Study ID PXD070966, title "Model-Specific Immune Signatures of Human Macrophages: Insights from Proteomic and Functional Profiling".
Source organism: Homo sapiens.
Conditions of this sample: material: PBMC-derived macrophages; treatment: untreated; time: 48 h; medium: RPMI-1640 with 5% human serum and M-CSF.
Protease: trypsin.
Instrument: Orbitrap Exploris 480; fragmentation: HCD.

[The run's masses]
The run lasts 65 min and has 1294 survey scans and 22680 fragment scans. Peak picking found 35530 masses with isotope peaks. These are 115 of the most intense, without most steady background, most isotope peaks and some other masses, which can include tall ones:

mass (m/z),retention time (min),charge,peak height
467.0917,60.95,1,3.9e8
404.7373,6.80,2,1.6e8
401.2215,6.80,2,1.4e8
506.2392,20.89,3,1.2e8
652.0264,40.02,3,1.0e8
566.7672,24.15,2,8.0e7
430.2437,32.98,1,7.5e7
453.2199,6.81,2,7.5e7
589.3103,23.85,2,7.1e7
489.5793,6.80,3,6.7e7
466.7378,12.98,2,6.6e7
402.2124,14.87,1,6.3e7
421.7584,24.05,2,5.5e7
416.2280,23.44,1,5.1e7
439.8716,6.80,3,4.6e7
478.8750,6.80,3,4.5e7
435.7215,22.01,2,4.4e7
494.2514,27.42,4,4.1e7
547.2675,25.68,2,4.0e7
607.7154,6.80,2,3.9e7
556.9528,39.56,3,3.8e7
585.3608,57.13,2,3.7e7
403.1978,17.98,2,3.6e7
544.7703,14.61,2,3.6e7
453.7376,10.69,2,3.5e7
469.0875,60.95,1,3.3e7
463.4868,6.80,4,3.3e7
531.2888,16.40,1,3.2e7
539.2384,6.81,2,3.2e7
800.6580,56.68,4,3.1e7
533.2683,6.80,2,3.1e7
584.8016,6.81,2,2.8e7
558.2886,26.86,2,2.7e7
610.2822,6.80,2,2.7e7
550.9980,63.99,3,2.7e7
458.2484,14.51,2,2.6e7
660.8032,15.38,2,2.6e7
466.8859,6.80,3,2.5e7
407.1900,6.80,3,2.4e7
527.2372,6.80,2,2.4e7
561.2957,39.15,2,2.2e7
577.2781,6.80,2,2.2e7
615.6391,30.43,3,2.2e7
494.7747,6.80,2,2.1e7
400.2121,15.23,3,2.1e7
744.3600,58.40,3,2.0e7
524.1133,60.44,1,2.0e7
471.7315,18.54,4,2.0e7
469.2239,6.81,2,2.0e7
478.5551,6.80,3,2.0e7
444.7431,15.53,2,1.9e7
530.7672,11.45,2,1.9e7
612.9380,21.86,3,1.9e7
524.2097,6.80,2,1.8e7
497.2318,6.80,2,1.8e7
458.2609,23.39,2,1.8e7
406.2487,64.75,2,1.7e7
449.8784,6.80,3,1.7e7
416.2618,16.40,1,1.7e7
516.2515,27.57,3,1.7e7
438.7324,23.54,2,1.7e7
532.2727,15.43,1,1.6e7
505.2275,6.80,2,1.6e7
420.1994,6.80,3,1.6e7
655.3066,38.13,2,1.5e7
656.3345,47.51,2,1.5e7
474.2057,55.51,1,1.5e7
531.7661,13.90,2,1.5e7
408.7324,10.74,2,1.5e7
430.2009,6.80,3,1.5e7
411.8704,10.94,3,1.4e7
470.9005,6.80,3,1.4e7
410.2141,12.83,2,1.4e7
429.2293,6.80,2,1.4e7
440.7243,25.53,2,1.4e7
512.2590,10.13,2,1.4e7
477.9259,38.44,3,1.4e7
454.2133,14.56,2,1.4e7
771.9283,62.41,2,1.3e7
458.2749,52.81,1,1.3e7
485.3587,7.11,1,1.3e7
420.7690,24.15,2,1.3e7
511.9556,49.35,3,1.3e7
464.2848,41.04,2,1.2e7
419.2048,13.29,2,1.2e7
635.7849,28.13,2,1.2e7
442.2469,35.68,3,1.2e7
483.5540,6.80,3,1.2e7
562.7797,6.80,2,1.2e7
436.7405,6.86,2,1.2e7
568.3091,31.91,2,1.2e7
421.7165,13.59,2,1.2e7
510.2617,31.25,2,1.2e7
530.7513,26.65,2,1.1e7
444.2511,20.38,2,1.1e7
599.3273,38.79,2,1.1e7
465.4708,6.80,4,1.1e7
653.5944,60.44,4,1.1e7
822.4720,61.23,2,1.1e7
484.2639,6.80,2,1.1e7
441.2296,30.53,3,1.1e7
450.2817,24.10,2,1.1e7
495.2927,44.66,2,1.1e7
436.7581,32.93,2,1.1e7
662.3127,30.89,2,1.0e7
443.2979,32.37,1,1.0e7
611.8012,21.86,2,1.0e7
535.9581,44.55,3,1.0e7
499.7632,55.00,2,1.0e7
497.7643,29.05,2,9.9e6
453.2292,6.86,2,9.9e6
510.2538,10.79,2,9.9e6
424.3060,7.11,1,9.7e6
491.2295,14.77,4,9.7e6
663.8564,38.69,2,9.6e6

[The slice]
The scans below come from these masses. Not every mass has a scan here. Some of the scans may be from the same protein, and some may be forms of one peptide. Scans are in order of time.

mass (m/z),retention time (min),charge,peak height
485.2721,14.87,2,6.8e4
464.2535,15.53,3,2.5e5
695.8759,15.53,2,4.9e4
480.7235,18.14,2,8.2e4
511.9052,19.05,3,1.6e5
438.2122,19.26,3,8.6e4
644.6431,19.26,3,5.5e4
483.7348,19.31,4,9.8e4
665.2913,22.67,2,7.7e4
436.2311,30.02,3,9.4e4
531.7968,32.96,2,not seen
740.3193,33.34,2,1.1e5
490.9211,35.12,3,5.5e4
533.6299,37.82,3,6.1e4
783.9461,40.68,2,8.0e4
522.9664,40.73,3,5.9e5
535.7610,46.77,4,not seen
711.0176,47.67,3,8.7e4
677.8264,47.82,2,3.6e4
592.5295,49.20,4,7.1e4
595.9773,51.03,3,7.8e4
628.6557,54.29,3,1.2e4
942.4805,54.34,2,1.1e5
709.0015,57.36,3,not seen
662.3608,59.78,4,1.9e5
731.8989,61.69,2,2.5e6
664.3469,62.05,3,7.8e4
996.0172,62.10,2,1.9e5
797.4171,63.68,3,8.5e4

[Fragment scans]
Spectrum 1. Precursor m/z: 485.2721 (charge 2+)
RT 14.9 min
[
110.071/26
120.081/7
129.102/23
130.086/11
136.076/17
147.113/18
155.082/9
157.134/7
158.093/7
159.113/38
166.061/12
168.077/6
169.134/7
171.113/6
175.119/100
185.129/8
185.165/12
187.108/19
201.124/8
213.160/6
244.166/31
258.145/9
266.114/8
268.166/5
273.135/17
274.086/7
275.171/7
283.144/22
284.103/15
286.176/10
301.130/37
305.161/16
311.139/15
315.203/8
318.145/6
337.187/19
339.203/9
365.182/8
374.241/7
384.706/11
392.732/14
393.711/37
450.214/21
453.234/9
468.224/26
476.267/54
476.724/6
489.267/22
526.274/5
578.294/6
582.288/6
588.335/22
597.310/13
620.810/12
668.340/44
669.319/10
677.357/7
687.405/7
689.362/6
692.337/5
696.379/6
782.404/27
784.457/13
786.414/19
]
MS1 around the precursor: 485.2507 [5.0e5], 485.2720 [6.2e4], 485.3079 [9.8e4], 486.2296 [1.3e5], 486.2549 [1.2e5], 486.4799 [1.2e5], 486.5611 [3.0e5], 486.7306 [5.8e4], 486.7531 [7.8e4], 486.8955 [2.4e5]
Assignments: 147.113 y1 +K, 275.171 y2 +Q, 374.241 y3 +V, 489.267 y4 +D, 588.335 y5 +V, 687.405 y6 +V, 784.457 y7 +P, 392.732 y7++, 129.102 y1-H2O, 130.086 y1-NH3, 258.145 y2-NH3, 168.077 b2-H2O, 266.114 b3-NH3, 365.182 b4-NH3, 578.294 b6-H2O, 677.357 b7-H2O, 158.093 a2, 476.267 precursor-H2O++
Putative peptide: QGPVVDVQK (0.99)
Source protein: WD repeat- and FYVE domain-containing protein 4 (WDFY4, Q6ZS81)

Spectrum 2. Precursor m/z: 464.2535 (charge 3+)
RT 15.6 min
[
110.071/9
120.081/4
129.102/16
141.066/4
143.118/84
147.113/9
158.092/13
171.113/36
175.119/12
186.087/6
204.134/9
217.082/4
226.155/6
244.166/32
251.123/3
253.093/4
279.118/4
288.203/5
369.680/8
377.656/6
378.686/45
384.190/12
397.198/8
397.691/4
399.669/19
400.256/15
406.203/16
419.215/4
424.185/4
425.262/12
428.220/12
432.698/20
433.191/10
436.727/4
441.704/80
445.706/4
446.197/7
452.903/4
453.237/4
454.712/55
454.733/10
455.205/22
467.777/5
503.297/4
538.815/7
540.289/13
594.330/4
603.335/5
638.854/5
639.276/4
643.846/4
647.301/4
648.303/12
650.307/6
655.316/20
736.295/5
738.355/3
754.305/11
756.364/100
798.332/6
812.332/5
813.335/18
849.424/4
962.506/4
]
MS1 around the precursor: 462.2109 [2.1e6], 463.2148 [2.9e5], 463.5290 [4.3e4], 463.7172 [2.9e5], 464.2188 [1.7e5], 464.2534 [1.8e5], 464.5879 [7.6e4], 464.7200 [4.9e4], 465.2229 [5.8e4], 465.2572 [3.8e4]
Assignments: 147.113 y1 +K, 244.166 y2 +P, 467.777 y8++, 503.297 y9++ +A, 538.815 y10++ +A, 603.335 y11++ +E, 638.854 y12++ +A, 186.087 b2 +NA, 129.102 y1-H2O, 226.155 y2-H2O, 594.330 y11-H2O++, 158.092 a2, 110.071 imm(H)
Putative peptide: NAEAAHQAQLIPK (0.90)
Source protein: WD repeat- and FYVE domain-containing protein 4 (WDFY4, Q6ZS81)

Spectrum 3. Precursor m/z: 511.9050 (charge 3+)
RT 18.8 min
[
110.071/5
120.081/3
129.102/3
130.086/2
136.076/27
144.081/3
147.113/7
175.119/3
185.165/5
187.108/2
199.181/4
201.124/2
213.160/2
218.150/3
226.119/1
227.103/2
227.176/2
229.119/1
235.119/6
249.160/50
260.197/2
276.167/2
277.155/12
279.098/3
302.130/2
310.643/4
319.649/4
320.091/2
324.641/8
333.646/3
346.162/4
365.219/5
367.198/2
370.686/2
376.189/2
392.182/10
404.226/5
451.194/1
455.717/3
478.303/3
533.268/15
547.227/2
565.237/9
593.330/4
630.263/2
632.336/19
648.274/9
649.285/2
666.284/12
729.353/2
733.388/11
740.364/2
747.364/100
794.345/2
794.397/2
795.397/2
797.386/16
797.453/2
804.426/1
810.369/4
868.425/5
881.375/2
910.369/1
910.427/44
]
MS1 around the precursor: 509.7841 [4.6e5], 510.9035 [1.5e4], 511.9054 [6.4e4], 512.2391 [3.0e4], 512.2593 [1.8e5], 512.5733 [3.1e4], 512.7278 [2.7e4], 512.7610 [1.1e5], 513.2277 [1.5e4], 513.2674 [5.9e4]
Assignments: 147.113 y1 +K, 218.150 y2 +A, 365.219 y3 +F, 478.303 y4 +I, 593.330 y5 +D, 740.364 y6 +M[Oxidation], 370.686 y6++, 797.386 y7 +G, 868.425 y8 +A, 235.119 b2 +HP, 451.194 b4 +ES, 565.237 b5 +N, 666.284 b6 +T, 333.646 b6++, 794.345 b8 +AG, 129.102 y1-H2O, 130.086 y1-NH3, 201.124 y2-NH3, 733.388 y7-CH4SO, 804.426 y8-CH4SO, 547.227 b5-H2O, 648.274 b6-H2O, 324.641 b6-H2O++, 320.091 int(GM[Oxidation]D), 376.189 int(DIF), 110.071 imm(H), 120.081 imm(F)
Putative peptide: HPESNTAGM[Oxidation]DIFAK (0.99)
Source protein: Chloride intracellular channel protein 4 (CLIC4, Q9Y696)
Further peaks fit a co-eluting peptide: IYDVEQTR, 2+, precursor 512.26. Ions: 175.119 y1, 276.167 y2, 277.155 b2, 392.182 b3, 404.226 y3, 533.268 y4, 632.336 y5, 747.364 y6, 910.427 y7

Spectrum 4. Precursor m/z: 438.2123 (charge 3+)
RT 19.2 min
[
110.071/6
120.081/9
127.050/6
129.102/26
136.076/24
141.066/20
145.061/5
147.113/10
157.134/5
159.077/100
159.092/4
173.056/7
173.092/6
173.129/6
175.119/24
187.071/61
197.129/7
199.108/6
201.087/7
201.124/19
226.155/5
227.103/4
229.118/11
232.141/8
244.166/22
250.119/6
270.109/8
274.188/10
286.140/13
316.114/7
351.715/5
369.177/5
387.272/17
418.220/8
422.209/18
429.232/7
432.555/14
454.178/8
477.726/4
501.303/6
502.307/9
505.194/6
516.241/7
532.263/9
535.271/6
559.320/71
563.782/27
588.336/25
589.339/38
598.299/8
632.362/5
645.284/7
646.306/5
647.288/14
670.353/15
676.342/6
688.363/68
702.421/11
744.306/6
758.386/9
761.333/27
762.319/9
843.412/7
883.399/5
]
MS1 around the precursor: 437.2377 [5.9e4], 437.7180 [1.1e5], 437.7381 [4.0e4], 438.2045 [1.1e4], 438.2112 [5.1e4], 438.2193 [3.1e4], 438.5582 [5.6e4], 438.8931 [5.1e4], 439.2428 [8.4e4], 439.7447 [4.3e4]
Assignments: 147.113 y1 +K, 244.166 y2 +P, 758.386 y6, 429.232 y7++ +V, 535.271 y9++ +PD, 563.782 y10++ +G, 187.071 b2 +GE, 129.102 y1-H2O, 226.155 y2-H2O, 159.077 a2, 270.109 int(GPD), 369.177 int(GPDV), 110.071 imm(H)
Putative peptide: GEGPDVHM[Dioxidation]TLPK (0.60)
Source protein: Neuroblast differentiation-associated protein AHNAK (AHNAK, Q09666), if the peptide is right

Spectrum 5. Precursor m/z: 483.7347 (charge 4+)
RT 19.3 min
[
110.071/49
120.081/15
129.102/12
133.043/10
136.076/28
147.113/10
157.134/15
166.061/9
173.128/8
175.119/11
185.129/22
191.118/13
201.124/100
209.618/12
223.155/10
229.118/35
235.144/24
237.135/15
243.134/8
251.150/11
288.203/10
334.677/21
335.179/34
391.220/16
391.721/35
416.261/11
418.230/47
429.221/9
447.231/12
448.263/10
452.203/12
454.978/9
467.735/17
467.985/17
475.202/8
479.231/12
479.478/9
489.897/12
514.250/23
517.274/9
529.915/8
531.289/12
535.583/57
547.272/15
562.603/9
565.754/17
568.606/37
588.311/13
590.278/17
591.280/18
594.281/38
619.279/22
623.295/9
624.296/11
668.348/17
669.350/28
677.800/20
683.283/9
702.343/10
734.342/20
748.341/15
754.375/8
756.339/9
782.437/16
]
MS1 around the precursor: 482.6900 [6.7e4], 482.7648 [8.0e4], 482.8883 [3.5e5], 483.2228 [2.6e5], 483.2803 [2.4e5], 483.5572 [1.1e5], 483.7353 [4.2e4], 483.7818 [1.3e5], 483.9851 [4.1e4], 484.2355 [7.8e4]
Assignments: 175.119 y1 +R, 447.231 y4 +GTN, 619.279 y6 +GD, 756.339 y7 +H, 565.754 y10++ +NM[Oxidation]L, 677.800 y12++ +SH, 452.203 y12+++, 734.342 y13++ +L, 489.897 y13+++, 535.583 y14+++ +H, 568.606 y15+++ +V, 454.978 y16++++ +L, 229.118 b2 +DL, 429.221 y4-H2O, 702.343 y13-CH4SO++, 201.124 a2, 467.735 precursor-CH4SO++++, 479.231 precursor-H2O++++, 479.478 precursor-NH3++++, 110.071 imm(H), 467.985 precursor-CH4SO++++ iso1
Putative peptide: DLVHLSHNM[Oxidation]LHGDGTNR (0.99)
Source protein: Carnitine O-palmitoyltransferase 2, mitochondrial (CPT2, P23786)

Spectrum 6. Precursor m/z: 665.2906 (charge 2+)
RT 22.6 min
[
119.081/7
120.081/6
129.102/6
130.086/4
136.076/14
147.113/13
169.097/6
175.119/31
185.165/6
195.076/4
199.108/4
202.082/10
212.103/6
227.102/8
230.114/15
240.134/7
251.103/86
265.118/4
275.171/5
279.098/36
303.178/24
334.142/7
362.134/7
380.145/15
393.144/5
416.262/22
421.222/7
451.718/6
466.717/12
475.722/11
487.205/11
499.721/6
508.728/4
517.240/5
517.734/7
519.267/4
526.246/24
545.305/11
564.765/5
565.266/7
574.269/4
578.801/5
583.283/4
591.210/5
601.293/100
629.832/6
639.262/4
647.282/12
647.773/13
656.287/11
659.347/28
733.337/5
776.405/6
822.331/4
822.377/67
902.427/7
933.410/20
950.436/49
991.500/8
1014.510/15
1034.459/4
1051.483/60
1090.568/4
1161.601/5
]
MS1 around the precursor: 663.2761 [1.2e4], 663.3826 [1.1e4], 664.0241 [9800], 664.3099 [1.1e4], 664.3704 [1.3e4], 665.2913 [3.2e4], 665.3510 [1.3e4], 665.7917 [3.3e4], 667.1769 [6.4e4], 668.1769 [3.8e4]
Assignments: 175.119 y1 +R, 303.178 y2 +Q, 416.262 y3 +L, 545.305 y4 +E, 659.347 y5 +N, 822.377 y6 +M[Dioxidation], 950.436 y7 +Q, 475.722 y7++, 1051.483 y8 +T, 526.246 y8++, 279.098 b2 +DY, 380.145 b3 +T, 933.410 y7-NH3, 466.717 y7-H2O++, 1034.459 y8-NH3, 517.240 y8-H2O++, 517.734 y8-NH3++, 362.134 b3-H2O, 251.103 a2, 656.287 precursor-H2O++, 212.103 int(TQ-H2O), 230.114 int(TQ), 265.118 int(YT), 393.144 int(TQM[Dioxidation]), 136.076 imm(Y)
Putative peptide: DYTQM[Dioxidation]NELQR (0.90)
Source protein: Glutathione peroxidase 1 (GPX1, P07203)

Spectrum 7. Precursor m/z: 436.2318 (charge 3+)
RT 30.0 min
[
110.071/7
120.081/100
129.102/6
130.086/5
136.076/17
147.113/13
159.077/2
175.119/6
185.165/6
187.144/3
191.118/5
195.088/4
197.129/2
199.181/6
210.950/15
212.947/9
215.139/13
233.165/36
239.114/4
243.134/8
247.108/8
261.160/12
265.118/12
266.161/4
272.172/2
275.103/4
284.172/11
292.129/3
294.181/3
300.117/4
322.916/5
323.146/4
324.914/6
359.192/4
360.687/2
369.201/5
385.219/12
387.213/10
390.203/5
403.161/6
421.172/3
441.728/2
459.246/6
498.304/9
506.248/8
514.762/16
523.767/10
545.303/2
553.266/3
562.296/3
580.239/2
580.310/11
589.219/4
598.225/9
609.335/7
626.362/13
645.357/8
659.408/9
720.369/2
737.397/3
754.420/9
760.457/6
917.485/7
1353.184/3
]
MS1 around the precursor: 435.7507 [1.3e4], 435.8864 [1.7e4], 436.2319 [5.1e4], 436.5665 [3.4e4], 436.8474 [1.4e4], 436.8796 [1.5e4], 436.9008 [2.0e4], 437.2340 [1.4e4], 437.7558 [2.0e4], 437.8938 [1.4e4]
Assignments: 147.113 y1 +K, 284.172 y2 +H, 385.219 y3 +T, 498.304 y4 +L, 626.362 y5 +Q, 754.420 y6 +Q, 917.485 y7 +Y, 459.246 y7++, 523.767 y8++ +E, 580.310 y9++ +L, 261.160 b2 +FL, 390.203 b3 +E, 553.266 b4 +Y, 129.102 y1-H2O, 130.086 y1-NH3, 266.161 y2-H2O, 609.335 y5-NH3, 737.397 y6-NH3, 369.201 y6-NH3++, 514.762 y8-H2O++, 233.165 a2, 187.144 int(LT-CO), 197.129 int(LT-H2O), 215.139 int(LT), 239.114 int(TH), 243.134 int(LE), 292.129 int(YQ), 403.161 int(EYQ-H2O), 421.172 int(EYQ), 110.071 imm(H), 120.081 imm(F), 136.076 imm(Y)
Putative peptide: FLEYQQLTHK (0.99)
Source protein: WD repeat- and FYVE domain-containing protein 4 (WDFY4, Q6ZS81)

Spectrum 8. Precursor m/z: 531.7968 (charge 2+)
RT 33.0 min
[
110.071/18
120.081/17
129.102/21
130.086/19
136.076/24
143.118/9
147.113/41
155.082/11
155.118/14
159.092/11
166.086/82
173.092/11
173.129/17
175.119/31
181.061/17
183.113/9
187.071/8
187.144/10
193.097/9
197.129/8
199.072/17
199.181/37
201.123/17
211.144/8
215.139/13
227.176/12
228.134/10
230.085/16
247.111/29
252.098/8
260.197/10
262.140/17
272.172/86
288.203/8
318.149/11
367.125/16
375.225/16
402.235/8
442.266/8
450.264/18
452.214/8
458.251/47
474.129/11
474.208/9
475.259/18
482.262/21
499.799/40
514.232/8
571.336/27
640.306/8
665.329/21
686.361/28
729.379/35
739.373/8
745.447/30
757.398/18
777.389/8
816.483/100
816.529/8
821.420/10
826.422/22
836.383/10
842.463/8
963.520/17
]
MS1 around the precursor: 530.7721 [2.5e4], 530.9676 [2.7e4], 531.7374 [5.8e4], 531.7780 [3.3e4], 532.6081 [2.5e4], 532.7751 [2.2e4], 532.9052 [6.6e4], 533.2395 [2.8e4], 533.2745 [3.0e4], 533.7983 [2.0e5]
Assignments: 147.113 y1 +K, 262.140 y2 +D, 375.225 y3 +L, 745.447 y7, 816.483 y8 +A, 963.520 y9 +M[Oxidation], 482.262 y9++, 247.111 b2 +VM[Oxidation], 318.149 b3 +A, 129.102 y1-H2O, 130.086 y1-NH3, 450.264 y9-CH4SO++, 183.113 b2-CH4SO, 499.799 precursor-CH4SO++
Putative peptide: VM[Oxidation]AGSLLLDK (0.99)
Source protein: Cytoplasmic FMR1-interacting protein 1 (CYFIP1, Q7L576)

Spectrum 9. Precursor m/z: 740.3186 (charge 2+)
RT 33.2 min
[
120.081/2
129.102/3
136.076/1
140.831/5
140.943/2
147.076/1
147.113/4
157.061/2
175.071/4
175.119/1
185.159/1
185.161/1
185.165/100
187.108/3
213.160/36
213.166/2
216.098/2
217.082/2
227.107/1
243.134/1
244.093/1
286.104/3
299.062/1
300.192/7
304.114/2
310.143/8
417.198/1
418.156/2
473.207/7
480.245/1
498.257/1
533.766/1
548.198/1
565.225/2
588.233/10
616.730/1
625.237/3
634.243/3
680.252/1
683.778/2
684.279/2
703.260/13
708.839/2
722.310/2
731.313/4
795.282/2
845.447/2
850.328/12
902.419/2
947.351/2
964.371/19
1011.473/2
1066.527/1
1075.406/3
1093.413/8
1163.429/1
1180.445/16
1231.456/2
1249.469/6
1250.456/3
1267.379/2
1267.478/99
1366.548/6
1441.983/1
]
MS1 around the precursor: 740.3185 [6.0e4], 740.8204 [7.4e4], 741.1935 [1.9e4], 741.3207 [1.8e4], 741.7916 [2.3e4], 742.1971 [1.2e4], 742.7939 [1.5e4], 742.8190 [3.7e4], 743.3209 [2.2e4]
Assignments: 147.113 y1 +K, 310.143 y2 +M[Dioxidation], 473.207 y3 +Y, 588.233 y4 +D, 703.260 y5 +D, 850.328 y6 +F, 964.371 y7 +N, 1093.413 y8 +E, 1180.445 y9 +S, 1267.478 y10 +S, 634.243 y10++, 1366.548 y11 +V, 683.778 y11++, 213.160 b2 +LV, 300.192 b3 +S, 129.102 y1-H2O, 947.351 y7-NH3, 1075.406 y8-H2O, 1163.429 y9-NH3, 1249.469 y10-H2O, 1250.456 y10-NH3, 625.237 y10-H2O++, 498.257 b5-H2O, 185.165 a2, 731.313 precursor-H2O++, 147.076 int(SS-CO), 157.061 int(SS-H2O), 175.071 int(SS), 187.108 int(VS), 216.098 int(EN-CO), 217.082 int(SE), 244.093 int(EN), 286.104 int(SSE-H2O), 304.114 int(SSE), 418.156 int(SSEN), 120.081 imm(F), 136.076 imm(Y), 684.279 y11++ iso1
Putative peptide: LVSSENFDDYM[Dioxidation]K (0.90)
Source protein: Fatty acid-binding protein, adipocyte (FABP4, P15090) (or a close relative)

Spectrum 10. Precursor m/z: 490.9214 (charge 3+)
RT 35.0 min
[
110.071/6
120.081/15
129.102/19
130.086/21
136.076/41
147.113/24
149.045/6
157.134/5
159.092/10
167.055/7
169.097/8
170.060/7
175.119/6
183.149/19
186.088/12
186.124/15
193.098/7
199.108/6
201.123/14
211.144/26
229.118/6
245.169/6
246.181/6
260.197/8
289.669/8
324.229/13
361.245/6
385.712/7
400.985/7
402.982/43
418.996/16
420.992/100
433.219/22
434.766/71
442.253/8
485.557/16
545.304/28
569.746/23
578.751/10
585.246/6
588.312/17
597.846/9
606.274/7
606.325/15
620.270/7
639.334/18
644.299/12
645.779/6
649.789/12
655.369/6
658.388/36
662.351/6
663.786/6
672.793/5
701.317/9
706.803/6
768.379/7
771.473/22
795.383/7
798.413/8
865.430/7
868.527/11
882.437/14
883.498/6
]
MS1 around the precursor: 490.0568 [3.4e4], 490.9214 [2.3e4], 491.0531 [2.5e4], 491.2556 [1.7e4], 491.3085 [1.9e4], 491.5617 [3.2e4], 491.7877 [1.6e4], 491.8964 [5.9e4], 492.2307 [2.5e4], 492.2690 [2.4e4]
Assignments: 147.113 y1 +K, 260.197 y2 +L, 361.245 y3 +T, 639.334 y5 +DY, 768.379 y6 +E, 865.430 y7 +P, 433.219 y7++, 606.325 b5, 129.102 y1-H2O, 130.086 y1-NH3, 588.312 b5-H2O, 193.098 a2, 136.076 imm(Y)
Putative peptide: GYK[Carbamidomethyl]LSPEDYTLK (0.70)
Source protein: Cathepsin D (CTSD, P07339), if the peptide is right

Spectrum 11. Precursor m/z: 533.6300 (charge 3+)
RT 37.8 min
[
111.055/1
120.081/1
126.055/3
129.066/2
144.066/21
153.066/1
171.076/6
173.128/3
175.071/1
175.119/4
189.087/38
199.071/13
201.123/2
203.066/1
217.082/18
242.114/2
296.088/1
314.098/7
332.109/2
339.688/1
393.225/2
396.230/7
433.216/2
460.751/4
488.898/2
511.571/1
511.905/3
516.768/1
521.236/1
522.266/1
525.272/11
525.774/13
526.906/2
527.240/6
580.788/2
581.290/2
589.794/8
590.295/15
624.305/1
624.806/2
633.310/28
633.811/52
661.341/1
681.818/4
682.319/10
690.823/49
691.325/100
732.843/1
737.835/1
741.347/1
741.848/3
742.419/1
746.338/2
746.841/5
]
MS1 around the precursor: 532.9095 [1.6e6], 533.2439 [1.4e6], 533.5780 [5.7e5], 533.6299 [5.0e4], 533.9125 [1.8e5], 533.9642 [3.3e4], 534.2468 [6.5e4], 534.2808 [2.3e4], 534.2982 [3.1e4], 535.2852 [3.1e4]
Assignments: 175.119 y1 +R, 742.419 y6, 201.123 b2 +TV, 173.128 a2
Putative peptide: TVLLDVTDPENVKR (0.60)
Source protein: Dehydrogenase/reductase SDR family member 9 (DHRS9, Q9BPW9), if the peptide is right

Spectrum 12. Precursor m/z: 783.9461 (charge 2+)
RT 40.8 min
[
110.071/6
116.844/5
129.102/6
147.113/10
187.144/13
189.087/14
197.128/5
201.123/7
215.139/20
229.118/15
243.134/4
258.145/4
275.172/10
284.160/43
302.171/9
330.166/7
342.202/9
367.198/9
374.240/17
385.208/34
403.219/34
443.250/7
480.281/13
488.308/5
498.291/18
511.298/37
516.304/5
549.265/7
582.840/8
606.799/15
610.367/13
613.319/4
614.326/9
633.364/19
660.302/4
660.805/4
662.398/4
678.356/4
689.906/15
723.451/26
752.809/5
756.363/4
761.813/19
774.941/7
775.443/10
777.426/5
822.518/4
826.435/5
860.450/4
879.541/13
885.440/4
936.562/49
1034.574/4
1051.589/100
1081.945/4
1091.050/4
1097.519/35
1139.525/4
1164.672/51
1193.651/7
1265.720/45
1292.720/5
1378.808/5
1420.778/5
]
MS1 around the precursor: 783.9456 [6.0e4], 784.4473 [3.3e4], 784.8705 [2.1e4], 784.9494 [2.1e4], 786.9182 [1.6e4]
Assignments: 147.113 y1 +K, 275.172 y2 +Q, 374.240 y3 +V, 511.298 y4 +H, 610.367 y5 +V, 723.451 y6 +L, 822.518 y7 +V, 879.541 y8 +G, 936.562 y9 +G, 1051.589 y10 +D, 1164.672 y11 +L, 582.840 y11++, 1265.720 y12 +T, 633.364 y12++, 1378.808 y13 +I, 689.906 y13++, 189.087 b2 +ST, 302.171 b3 +I, 403.219 b4 +T, 516.304 b5 +L, 1193.651 b12, 1292.720 b13 +V, 1420.778 b14 +Q, 129.102 y1-H2O, 258.145 y2-NH3, 284.160 b3-H2O, 385.208 b4-H2O, 498.291 b5-H2O, 613.319 b6-H2O, 826.435 b9-H2O, 488.308 a5, 774.941 precursor-H2O++, 187.144 int(TI-CO), 197.128 int(TI-H2O), 201.123 int(LD-CO), 215.139 int(TI), 229.118 int(LD), 330.166 int(TLD), 443.250 int(ITLD), 110.071 imm(H), 775.443 precursor-H2O++ iso1
Putative peptide: STITLDGGVLVHVQK (0.99)
Source protein: Fatty acid-binding protein, adipocyte (FABP4, P15090)

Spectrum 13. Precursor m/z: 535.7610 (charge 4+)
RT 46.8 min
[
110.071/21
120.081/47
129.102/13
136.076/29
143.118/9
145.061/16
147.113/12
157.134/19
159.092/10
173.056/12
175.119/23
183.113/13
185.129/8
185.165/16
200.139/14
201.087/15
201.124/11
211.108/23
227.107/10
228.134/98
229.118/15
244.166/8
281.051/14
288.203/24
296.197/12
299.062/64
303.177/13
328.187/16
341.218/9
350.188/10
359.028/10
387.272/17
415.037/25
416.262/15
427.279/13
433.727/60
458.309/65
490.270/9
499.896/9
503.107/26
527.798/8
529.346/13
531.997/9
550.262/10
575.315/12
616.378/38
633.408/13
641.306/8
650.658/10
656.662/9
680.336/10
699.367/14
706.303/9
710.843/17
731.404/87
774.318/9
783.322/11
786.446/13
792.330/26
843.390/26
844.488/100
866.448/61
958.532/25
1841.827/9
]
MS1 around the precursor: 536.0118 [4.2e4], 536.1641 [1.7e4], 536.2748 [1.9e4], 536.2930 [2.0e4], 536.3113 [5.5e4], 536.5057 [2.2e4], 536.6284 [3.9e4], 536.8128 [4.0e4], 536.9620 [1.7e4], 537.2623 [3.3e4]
Assignments: 175.119 y1 +R, 288.203 y2 +L, 387.272 y3 +V, 458.309 y4 +A, 786.446 y8, 656.662 y18+++, 173.056 b2 +DG, 706.303 b13++, 792.330 b15++ +DG, 783.322 b15-H2O++, 145.061 a2, 110.071 imm(H), 120.081 imm(F), 159.092 imm(W)
Putative peptide: DGSTAVHFEHSWGDGVAVLR (0.90)
Source protein: Carnitine O-palmitoyltransferase 2, mitochondrial (CPT2, P23786)
Further peaks fit a co-eluting peptide: LNIDSIIQR, 2+, precursor 536.31. Ions: 228.134 b2, 303.177 y2, 341.218 b3, 416.262 y3, 529.346 y4, 616.378 y5, 731.404 y6, 844.488 y7, 958.532 y8

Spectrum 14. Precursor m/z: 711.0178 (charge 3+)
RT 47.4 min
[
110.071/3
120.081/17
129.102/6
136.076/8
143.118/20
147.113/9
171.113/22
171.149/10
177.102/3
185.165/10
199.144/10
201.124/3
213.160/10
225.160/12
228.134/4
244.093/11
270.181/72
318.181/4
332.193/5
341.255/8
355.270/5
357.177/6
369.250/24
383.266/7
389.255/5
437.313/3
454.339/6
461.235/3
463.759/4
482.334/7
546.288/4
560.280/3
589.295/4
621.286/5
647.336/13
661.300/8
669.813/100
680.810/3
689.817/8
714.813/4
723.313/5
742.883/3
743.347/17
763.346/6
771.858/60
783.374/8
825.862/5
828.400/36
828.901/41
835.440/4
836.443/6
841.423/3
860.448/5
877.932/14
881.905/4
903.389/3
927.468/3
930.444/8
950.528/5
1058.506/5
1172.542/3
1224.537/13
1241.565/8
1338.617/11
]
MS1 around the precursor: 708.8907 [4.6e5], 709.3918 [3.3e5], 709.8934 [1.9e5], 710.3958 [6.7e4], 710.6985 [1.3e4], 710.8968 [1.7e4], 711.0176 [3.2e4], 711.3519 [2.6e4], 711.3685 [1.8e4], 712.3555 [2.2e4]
Assignments: 147.113 y1 +K, 332.193 y3 +NA, 461.235 y4 +E, 589.295 y5 +Q, 783.374 y7 +GH, 930.444 y8 +F, 1058.506 y9 +Q, 1172.542 y10 +N, 723.313 y12++ +P[Oxidation]C[Carbamidomethyl], 881.905 y15++ +LGF, 171.113 b2 +GL, 270.181 b3 +V, 369.250 b4 +V, 482.334 b5 +L, 129.102 y1-H2O, 201.124 y2-NH3, 143.118 a2, 341.255 a4, 454.339 a5, 318.181 int(LGF), 110.071 imm(H), 120.081 imm(F)
Putative peptide: GLVVLGFP[Oxidation]C[Carbamidomethyl]NQFGHQENAK (0.90)
Source protein: Glutathione peroxidase 1 (GPX1, P07203)

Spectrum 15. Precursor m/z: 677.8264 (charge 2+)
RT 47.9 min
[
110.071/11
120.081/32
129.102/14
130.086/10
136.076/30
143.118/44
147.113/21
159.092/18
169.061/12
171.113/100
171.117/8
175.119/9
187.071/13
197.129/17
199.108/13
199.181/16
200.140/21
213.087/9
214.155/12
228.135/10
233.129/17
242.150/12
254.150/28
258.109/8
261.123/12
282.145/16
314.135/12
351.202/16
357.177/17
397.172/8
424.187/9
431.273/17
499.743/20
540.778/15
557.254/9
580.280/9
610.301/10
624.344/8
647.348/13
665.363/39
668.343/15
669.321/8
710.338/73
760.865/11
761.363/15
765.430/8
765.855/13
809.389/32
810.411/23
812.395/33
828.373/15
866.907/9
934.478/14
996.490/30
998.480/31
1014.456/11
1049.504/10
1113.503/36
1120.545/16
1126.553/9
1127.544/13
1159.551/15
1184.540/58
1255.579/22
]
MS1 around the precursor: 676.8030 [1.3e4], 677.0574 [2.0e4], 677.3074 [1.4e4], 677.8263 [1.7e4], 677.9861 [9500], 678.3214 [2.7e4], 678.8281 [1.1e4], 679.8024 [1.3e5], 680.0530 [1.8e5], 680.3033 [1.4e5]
Assignments: 147.113 y1 +K, 351.202 y3 +GF, 665.363 y6 +SNL, 812.395 y7 +M[Oxidation], 998.480 y8 +W, 499.743 y8++, 1113.503 y9 +D, 557.254 y9++, 1184.540 y10 +A, 1255.579 y11 +A, 171.113 b2 +VA, 242.150 b3 +A, 357.177 b4 +D, 129.102 y1-H2O, 130.086 y1-NH3, 647.348 y6-H2O, 934.478 y8-CH4SO, 1049.504 y9-CH4SO, 1120.545 y10-CH4SO, 143.118 a2, 214.155 a3, 187.071 int(AD), 200.140 int(NL-CO), 228.135 int(NL), 258.109 int(AAD), 120.081 imm(F), 159.092 imm(W)
Putative peptide: VAADWM[Oxidation]SNLGFK (0.99)
Source protein: Formin-like protein 1 (FMNL1, O95466)

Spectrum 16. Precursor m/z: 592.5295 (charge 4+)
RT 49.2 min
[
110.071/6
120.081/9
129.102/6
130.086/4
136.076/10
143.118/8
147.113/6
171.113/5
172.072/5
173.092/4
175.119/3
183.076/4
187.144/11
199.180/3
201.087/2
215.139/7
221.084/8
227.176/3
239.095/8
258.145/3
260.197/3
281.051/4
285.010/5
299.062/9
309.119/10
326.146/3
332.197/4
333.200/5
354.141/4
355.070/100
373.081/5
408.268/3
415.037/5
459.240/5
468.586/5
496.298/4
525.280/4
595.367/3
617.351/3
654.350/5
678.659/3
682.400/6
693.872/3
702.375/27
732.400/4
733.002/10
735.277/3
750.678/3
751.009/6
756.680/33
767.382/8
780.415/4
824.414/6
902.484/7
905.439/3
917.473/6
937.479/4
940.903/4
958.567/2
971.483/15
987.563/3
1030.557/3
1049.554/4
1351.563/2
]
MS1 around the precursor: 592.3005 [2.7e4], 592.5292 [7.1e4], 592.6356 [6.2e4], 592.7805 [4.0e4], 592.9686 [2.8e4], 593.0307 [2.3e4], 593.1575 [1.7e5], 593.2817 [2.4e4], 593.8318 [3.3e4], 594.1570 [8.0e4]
Assignments: 147.113 y1 +K, 617.351 y5, 780.415 y6 +Y, 917.473 y7 +H, 459.240 y7++, 1030.557 y8 +I, 767.382 y12++, 905.439 y14++ +FE, 678.659 y16+++ +SH, 733.002 y17+++ +M[Dioxidation], 756.680 y18+++ +A, 171.113 b2 +VA, 129.102 y1-H2O, 130.086 y1-NH3, 258.145 y2-H2O, 143.118 a2, 110.071 imm(H), 120.081 imm(F), 136.076 imm(Y)
Putative peptide: VAM[Dioxidation]SHFEPNEYIHYDLLEK (0.85)
Source protein: Aconitate hydratase, mitochondrial (ACO2, Q99798)

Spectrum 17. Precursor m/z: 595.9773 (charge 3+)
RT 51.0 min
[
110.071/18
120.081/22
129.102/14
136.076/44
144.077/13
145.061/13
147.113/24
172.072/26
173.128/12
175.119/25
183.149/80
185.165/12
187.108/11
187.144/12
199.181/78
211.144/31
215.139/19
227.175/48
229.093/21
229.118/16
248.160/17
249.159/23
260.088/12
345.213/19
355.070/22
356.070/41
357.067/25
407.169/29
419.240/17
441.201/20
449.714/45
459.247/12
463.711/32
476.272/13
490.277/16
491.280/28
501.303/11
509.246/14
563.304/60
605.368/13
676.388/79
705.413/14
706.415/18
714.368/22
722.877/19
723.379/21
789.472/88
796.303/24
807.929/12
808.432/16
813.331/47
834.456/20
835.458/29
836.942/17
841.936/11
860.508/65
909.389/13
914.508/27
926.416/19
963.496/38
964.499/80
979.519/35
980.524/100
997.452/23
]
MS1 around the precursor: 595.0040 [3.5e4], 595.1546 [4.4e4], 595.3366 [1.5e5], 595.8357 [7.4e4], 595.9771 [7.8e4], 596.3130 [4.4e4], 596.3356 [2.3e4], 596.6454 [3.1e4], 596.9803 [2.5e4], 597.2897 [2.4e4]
Assignments: 147.113 y1 +K, 248.160 y2 +T, 476.272 y4 +DL, 563.304 y5 +S, 676.388 y6 +L, 789.472 y7 +L, 860.508 y8 +A, 722.877 y13++, 807.929 y15++ +GL, 172.072 b2 +NG, 229.093 b3 +G, 813.331 b8, 407.169 b8++, 926.416 b9 +I, 463.711 b9++, 997.452 b10 +A, 129.102 y1-H2O, 459.247 y4-NH3, 714.368 y13-NH3++, 796.303 b8-NH3, 909.389 b9-NH3, 144.077 a2, 110.071 imm(H), 723.379 y13++ iso1, 808.432 y15++ iso1
Putative peptide: NGGLGHM[Dioxidation]NIALLSDLTK (0.80)
Source protein: Thioredoxin-dependent peroxide reductase, mitochondrial (PRDX3, P30048), if the peptide is right

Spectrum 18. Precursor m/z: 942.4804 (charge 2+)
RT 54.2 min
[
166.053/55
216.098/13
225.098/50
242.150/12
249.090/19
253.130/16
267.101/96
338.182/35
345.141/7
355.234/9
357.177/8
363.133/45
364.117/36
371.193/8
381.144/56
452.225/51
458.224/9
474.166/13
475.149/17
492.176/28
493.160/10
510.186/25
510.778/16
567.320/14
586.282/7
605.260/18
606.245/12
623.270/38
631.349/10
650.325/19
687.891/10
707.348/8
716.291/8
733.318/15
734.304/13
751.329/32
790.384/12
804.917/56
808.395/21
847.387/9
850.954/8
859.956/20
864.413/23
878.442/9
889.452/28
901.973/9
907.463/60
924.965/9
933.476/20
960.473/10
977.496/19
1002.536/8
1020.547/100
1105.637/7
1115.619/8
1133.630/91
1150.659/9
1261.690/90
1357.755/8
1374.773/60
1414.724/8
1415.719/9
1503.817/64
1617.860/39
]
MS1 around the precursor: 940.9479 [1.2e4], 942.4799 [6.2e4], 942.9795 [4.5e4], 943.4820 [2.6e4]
Assignments: 166.053 y1 +M[Oxidation], 267.101 y2 +T, 381.144 y3 +N, 510.186 y4 +E, 623.270 y5 +L, 751.329 y6 +Q, 864.413 y7 +L, 977.496 y8 +L, 225.098 b2 +SH, 338.182 b3 +I, 452.225 b4 +N, 650.325 b6 +PT, 707.348 b7 +G, 808.395 b8 +T, 907.463 b9 +V, 1020.547 b10 +L, 510.778 b10++, 1133.630 b11 +L, 567.320 b11++, 1261.690 b12 +Q, 631.349 b12++, 1374.773 b13 +L, 687.891 b13++, 1503.817 b14 +E, 1617.860 b15 +N, 859.956 b16++ +T, 249.090 y2-H2O, 363.133 y3-H2O, 364.117 y3-NH3, 492.176 y4-H2O, 493.160 y4-NH3, 605.260 y5-H2O, 606.245 y5-NH3, 733.318 y6-H2O, 734.304 y6-NH3, 847.387 y7-NH3, 960.473 y8-NH3, 1414.724 y13-H2O, 1415.719 y13-NH3, 790.384 b8-H2O, 889.452 b9-H2O, 1002.536 b10-H2O, 1115.619 b11-H2O, 1357.755 b13-NH3, 850.954 b16-H2O++, 1105.637 a11, 933.476 precursor-H2O++, 216.098 int(NT), 242.150 int(LQ), 345.141 int(ENT), 355.234 int(LLQ), 357.177 int(LEN), 371.193 int(QLE), 458.224 int(LENT)
Putative peptide: SHINPTGTVLLQLENTM[Oxidation] (0.99)
Source protein: Alpha-galactosidase A (GLA, P06280)

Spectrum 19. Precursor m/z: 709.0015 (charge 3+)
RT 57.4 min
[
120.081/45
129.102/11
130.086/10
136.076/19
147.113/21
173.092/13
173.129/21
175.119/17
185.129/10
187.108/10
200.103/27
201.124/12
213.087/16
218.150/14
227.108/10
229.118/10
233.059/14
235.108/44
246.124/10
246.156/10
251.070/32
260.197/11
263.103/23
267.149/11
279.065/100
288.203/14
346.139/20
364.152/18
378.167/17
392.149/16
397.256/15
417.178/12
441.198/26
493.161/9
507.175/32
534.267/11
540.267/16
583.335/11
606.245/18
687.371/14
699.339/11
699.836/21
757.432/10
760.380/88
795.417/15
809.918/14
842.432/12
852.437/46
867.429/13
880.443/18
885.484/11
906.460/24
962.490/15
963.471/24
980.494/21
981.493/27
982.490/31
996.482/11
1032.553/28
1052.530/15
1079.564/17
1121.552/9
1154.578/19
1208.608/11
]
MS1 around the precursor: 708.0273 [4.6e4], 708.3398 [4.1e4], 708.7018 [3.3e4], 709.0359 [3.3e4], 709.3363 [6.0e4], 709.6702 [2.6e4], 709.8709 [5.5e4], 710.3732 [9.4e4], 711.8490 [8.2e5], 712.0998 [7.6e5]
Assignments: 147.113 y1 +K, 260.197 y2 +L, 397.256 y3 +H, 583.335 y4 +W, 795.417 y6 +PD, 852.437 y7 +G, 980.494 y8 +Q, 1079.564 y9 +V, 1208.608 y10 +E, 760.380 y13++ +PDV, 809.918 y14++ +V, 867.429 y15++ +D, 981.493 y17++ +DI, 279.065 b2 +M[Dioxidation]D, 392.149 b3 +I, 507.175 b4 +D, 606.245 b5 +V, 129.102 y1-H2O, 130.086 y1-NH3, 962.490 y8-H2O, 963.471 y8-NH3, 251.070 a2, 364.152 a3, 201.124 int(DI-CO), 213.087 int(PD), 229.118 int(DI), 441.198 int(PDVE), 540.267 int(PDVEV)
Putative peptide: M[Dioxidation]DIDVPDVEVQGPDWHLK (0.90)
Source protein: Neuroblast differentiation-associated protein AHNAK (AHNAK, Q09666)

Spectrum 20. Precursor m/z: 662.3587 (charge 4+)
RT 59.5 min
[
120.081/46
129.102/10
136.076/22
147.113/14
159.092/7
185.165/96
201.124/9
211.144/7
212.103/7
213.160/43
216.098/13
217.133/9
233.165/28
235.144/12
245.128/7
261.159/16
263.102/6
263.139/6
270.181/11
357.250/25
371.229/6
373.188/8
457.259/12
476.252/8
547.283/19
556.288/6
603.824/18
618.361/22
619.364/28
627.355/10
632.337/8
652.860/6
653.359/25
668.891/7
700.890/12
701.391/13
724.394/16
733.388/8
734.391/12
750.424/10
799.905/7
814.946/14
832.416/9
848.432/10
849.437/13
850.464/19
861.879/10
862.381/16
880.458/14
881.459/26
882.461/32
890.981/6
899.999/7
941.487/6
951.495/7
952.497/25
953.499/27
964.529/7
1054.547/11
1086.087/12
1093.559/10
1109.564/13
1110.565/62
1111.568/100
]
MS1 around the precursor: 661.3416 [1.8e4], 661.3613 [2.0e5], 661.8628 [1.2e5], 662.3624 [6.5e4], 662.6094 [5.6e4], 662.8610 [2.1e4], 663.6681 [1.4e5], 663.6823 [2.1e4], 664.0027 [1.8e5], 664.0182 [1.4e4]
Assignments: 147.113 y1 +K, 357.250 y3 +PL, 627.355 y11++, 700.890 y12++ +F, 750.424 y13++ +V, 814.946 y14++ +E, 850.464 y15++ +A, 899.999 y16++ +V, 1086.087 y19++ +PFQ, 724.394 y19+++, 261.159 b2 +FL, 476.252 b4 +SQ, 848.432 b7 +PFQ, 129.102 y1-H2O, 668.891 y12-CH4SO++, 233.165 a2, 373.188 int(QPF), 120.081 imm(F), 701.391 y12++ iso1
Putative peptide: FLSQPFQVAEVFTGHM[Oxidation]GK[Carbamidomethyl]LVPLK (0.30) or FLSQPFQVAEVFTGH[Carbamidomethyl]M[Oxidation]GKLVPLK (0.05)
These differ only in where the modification sits.
Source protein: ATP synthase F(1) complex subunit beta, mitochondrial (ATP5F1B, P06576), if the peptide is right

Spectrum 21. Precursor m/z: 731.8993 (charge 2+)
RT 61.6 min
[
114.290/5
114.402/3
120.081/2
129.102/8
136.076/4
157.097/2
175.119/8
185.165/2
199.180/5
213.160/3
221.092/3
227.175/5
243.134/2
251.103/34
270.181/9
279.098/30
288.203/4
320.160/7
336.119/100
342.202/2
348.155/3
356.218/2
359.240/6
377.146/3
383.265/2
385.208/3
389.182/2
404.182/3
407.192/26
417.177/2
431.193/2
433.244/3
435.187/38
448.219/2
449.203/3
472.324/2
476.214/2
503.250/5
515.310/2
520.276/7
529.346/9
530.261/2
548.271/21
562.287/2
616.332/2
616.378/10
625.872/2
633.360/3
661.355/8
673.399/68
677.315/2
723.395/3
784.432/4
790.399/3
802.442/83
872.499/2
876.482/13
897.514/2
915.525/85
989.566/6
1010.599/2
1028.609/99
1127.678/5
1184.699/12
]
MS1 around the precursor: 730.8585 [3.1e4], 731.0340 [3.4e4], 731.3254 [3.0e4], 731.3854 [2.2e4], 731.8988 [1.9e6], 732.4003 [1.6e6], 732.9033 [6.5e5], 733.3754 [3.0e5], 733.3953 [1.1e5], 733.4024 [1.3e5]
Assignments: 175.119 y1 +R, 288.203 y2 +L, 359.240 y3 +A, 472.324 y4 +L, 529.346 y5 +G, 616.378 y6 +S, 673.399 y7 +G, 802.442 y8 +E, 915.525 y9 +L, 1028.609 y10 +L, 1127.678 y11 +V, 1184.699 y12 +G, 279.098 b2 +DY, 336.119 b3 +G, 435.187 b4 +V, 548.271 b5 +L, 661.355 b6 +L, 790.399 b7 +E, 784.432 y8-H2O, 897.514 y9-H2O, 1010.599 y10-H2O, 417.177 b4-H2O, 530.261 b5-H2O, 251.103 a2, 407.192 a4, 520.276 a5, 633.360 a6, 129.102 int(GV-CO), 157.097 int(GV), 185.165 int(VL-CO), 199.180 int(LL-CO), 213.160 int(VL), 221.092 int(YG), 227.175 int(LL), 243.134 int(LE), 270.181 int(GVL), 320.160 int(YGV), 356.218 int(LLE), 383.265 int(GVLL), 433.244 int(YGVL), 136.076 imm(Y)
Putative peptide: DYGVLLEGSGLALR (0.99)
Source protein: Thioredoxin-dependent peroxide reductase, mitochondrial (PRDX3, P30048)

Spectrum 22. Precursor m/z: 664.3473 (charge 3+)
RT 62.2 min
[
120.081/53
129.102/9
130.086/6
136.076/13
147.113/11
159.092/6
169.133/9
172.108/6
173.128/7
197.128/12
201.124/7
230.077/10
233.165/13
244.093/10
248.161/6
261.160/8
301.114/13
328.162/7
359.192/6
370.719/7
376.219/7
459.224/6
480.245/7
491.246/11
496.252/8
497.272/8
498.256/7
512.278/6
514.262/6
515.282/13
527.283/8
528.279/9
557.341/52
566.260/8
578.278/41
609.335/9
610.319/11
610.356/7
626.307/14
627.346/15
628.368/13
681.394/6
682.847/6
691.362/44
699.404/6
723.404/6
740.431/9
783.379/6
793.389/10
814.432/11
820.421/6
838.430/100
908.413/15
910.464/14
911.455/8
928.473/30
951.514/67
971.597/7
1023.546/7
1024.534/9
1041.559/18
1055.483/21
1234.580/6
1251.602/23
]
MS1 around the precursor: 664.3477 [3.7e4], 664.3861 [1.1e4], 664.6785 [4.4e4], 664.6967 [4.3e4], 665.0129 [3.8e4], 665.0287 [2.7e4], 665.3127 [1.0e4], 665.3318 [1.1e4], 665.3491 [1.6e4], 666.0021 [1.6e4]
Assignments: 147.113 y1 +K, 566.260 y4 +M[Dioxidation]QQ, 793.389 y6 +NL, 908.413 y7 +D, 1055.483 y8 +F, 1251.602 y10 +PV, 626.307 y10++, 682.847 y11++ +L, 201.124 b2 +IS, 528.279 b5 +VNN, 627.346 b6 +V, 740.431 b7 +L, 129.102 y1-H2O, 130.086 y1-NH3, 1234.580 y10-NH3, 609.335 b6-H2O, 610.319 b6-NH3, 723.404 b7-NH3, 173.128 a2, 328.162 int(VNN), 459.224 int(PVFD), 120.081 imm(F)
Putative peptide: ISVNNVLPVFDNLM[Dioxidation]QQK (0.90)
Source protein: Cathepsin D (CTSD, P07339)

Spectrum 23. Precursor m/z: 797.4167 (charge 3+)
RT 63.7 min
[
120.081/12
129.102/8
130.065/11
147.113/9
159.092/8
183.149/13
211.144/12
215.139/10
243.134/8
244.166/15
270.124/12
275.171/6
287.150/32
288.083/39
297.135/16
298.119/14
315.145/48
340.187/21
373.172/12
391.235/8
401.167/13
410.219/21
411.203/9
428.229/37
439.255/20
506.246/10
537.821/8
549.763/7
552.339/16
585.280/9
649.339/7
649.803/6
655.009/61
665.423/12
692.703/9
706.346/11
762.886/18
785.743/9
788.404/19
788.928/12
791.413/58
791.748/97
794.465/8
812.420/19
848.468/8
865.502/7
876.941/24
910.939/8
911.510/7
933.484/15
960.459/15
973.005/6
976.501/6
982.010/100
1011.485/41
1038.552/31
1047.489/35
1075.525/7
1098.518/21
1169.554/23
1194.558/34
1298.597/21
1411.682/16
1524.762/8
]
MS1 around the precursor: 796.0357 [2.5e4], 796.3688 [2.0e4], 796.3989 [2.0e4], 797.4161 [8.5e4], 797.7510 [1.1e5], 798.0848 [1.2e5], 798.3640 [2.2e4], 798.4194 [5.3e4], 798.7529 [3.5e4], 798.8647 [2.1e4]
Assignments: 147.113 y1 +K, 275.171 y2 +Q, 1011.485 y9, 506.246 y9++, 1098.518 y10 +S, 549.763 y10++, 1169.554 y11 +A, 585.280 y11++, 1298.597 y12 +E, 649.803 y12++, 1411.682 y13 +L, 706.346 y13++, 1524.762 y14 +L, 762.886 y14++, 812.420 y15++ +V, 876.941 y16++ +E, 933.484 y17++ +L, 982.010 y18++ +P, 655.009 y18+++, 1038.552 y19++ +L, 692.703 y19+++, 315.145 b2 +QW, 428.229 b3 +L, 129.102 y1-H2O, 973.005 y18-H2O++, 297.135 b2-H2O, 298.119 b2-NH3, 410.219 b3-H2O, 411.203 b3-NH3, 848.468 b7-H2O, 287.150 a2, 791.413 precursor-H2O+++, 791.748 precursor-NH3+++, 183.149 int(LP-CO), 211.144 int(LP), 215.139 int(LE-CO), 243.134 int(LE), 340.187 int(PLE), 439.255 int(PLEV), 552.339 int(PLEVL), 665.423 int(PLEVLL), 159.092 imm(W)
Putative peptide: QWLPLEVLLEASPDHATSQQK (0.99)
Source protein: WD repeat- and FYVE domain-containing protein 4 (WDFY4, Q6ZS81)

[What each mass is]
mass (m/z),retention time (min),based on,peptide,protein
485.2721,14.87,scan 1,QGPVVDVQK,WDFY4
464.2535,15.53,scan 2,NAEAAHQAQLIPK,WDFY4
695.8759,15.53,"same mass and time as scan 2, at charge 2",NAEAAHQAQLIPK,WDFY4
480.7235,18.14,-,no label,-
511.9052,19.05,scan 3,HPESNTAGM[Oxidation]DIFAK,CLIC4
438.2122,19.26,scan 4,GEGPDVHM[Dioxidation]TLPK (uncertain),"AHNAK, if the peptide is right"
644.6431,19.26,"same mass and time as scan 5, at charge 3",DLVHLSHNM[Oxidation]LHGDGTNR,CPT2
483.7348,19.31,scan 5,DLVHLSHNM[Oxidation]LHGDGTNR,CPT2
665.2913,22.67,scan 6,DYTQM[Dioxidation]NELQR,GPX1
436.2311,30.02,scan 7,FLEYQQLTHK,WDFY4
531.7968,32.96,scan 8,VM[Oxidation]AGSLLLDK,CYFIP1
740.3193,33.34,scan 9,LVSSENFDDYM[Dioxidation]K,FABP4 (or a close relative)
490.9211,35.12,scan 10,GYK[Carbamidomethyl]LSPEDYTLK (uncertain),"CTSD, if the peptide is right"
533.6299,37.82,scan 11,TVLLDVTDPENVKR (uncertain),"DHRS9, if the peptide is right"
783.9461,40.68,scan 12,STITLDGGVLVHVQK,FABP4
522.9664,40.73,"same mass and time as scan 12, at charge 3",STITLDGGVLVHVQK,FABP4
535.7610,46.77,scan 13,DGSTAVHFEHSWGDGVAVLR,CPT2
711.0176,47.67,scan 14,GLVVLGFP[Oxidation]C[Carbamidomethyl]NQFGHQENAK,GPX1
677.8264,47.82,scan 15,VAADWM[Oxidation]SNLGFK,FMNL1
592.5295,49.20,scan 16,VAM[Dioxidation]SHFEPNEYIHYDLLEK,ACO2
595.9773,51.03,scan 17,NGGLGHM[Dioxidation]NIALLSDLTK (uncertain),"PRDX3, if the peptide is right"
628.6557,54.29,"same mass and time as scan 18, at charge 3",SHINPTGTVLLQLENTM[Oxidation],GLA
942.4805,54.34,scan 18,SHINPTGTVLLQLENTM[Oxidation],GLA
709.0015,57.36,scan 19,M[Dioxidation]DIDVPDVEVQGPDWHLK,AHNAK
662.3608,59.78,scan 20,FLSQPFQVAEVFTGHM[Oxidation]GK[Carbamidomethyl]LVPLK (only a guess),"ATP5F1B, if the peptide is right"
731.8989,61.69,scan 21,DYGVLLEGSGLALR,PRDX3
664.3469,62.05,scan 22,ISVNNVLPVFDNLM[Dioxidation]QQK,CTSD
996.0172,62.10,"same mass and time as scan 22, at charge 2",ISVNNVLPVFDNLM[Dioxidation]QQK,CTSD
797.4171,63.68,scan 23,QWLPLEVLLEASPDHATSQQK,WDFY4

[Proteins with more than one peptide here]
- Scans 1, 2, 7 and 23: 4 peptides of WD repeat- and FYVE domain-containing protein 4 (WDFY4, Q6ZS81). These scans cover residues 51-60, 792-800, 1500-1512 and 1894-1914 of its 3184 residues.
- Scans 5 and 13: 2 peptides of Carnitine O-palmitoyltransferase 2, mitochondrial (CPT2, P23786). These scans cover residues 334-350 and 363-382 of its 658 residues.
- Scans 6 and 14: 2 peptides of Glutathione peroxidase 1 (GPX1, P07203). These scans cover residues 55-64 and 70-88 of its 203 residues.
- Scans 9 and 12: 2 peptides of Fatty acid-binding protein, adipocyte (FABP4, P15090). These scans cover residues 11-22 and 83-97 of its 132 residues. 1 of the peptides could also come from a close relative.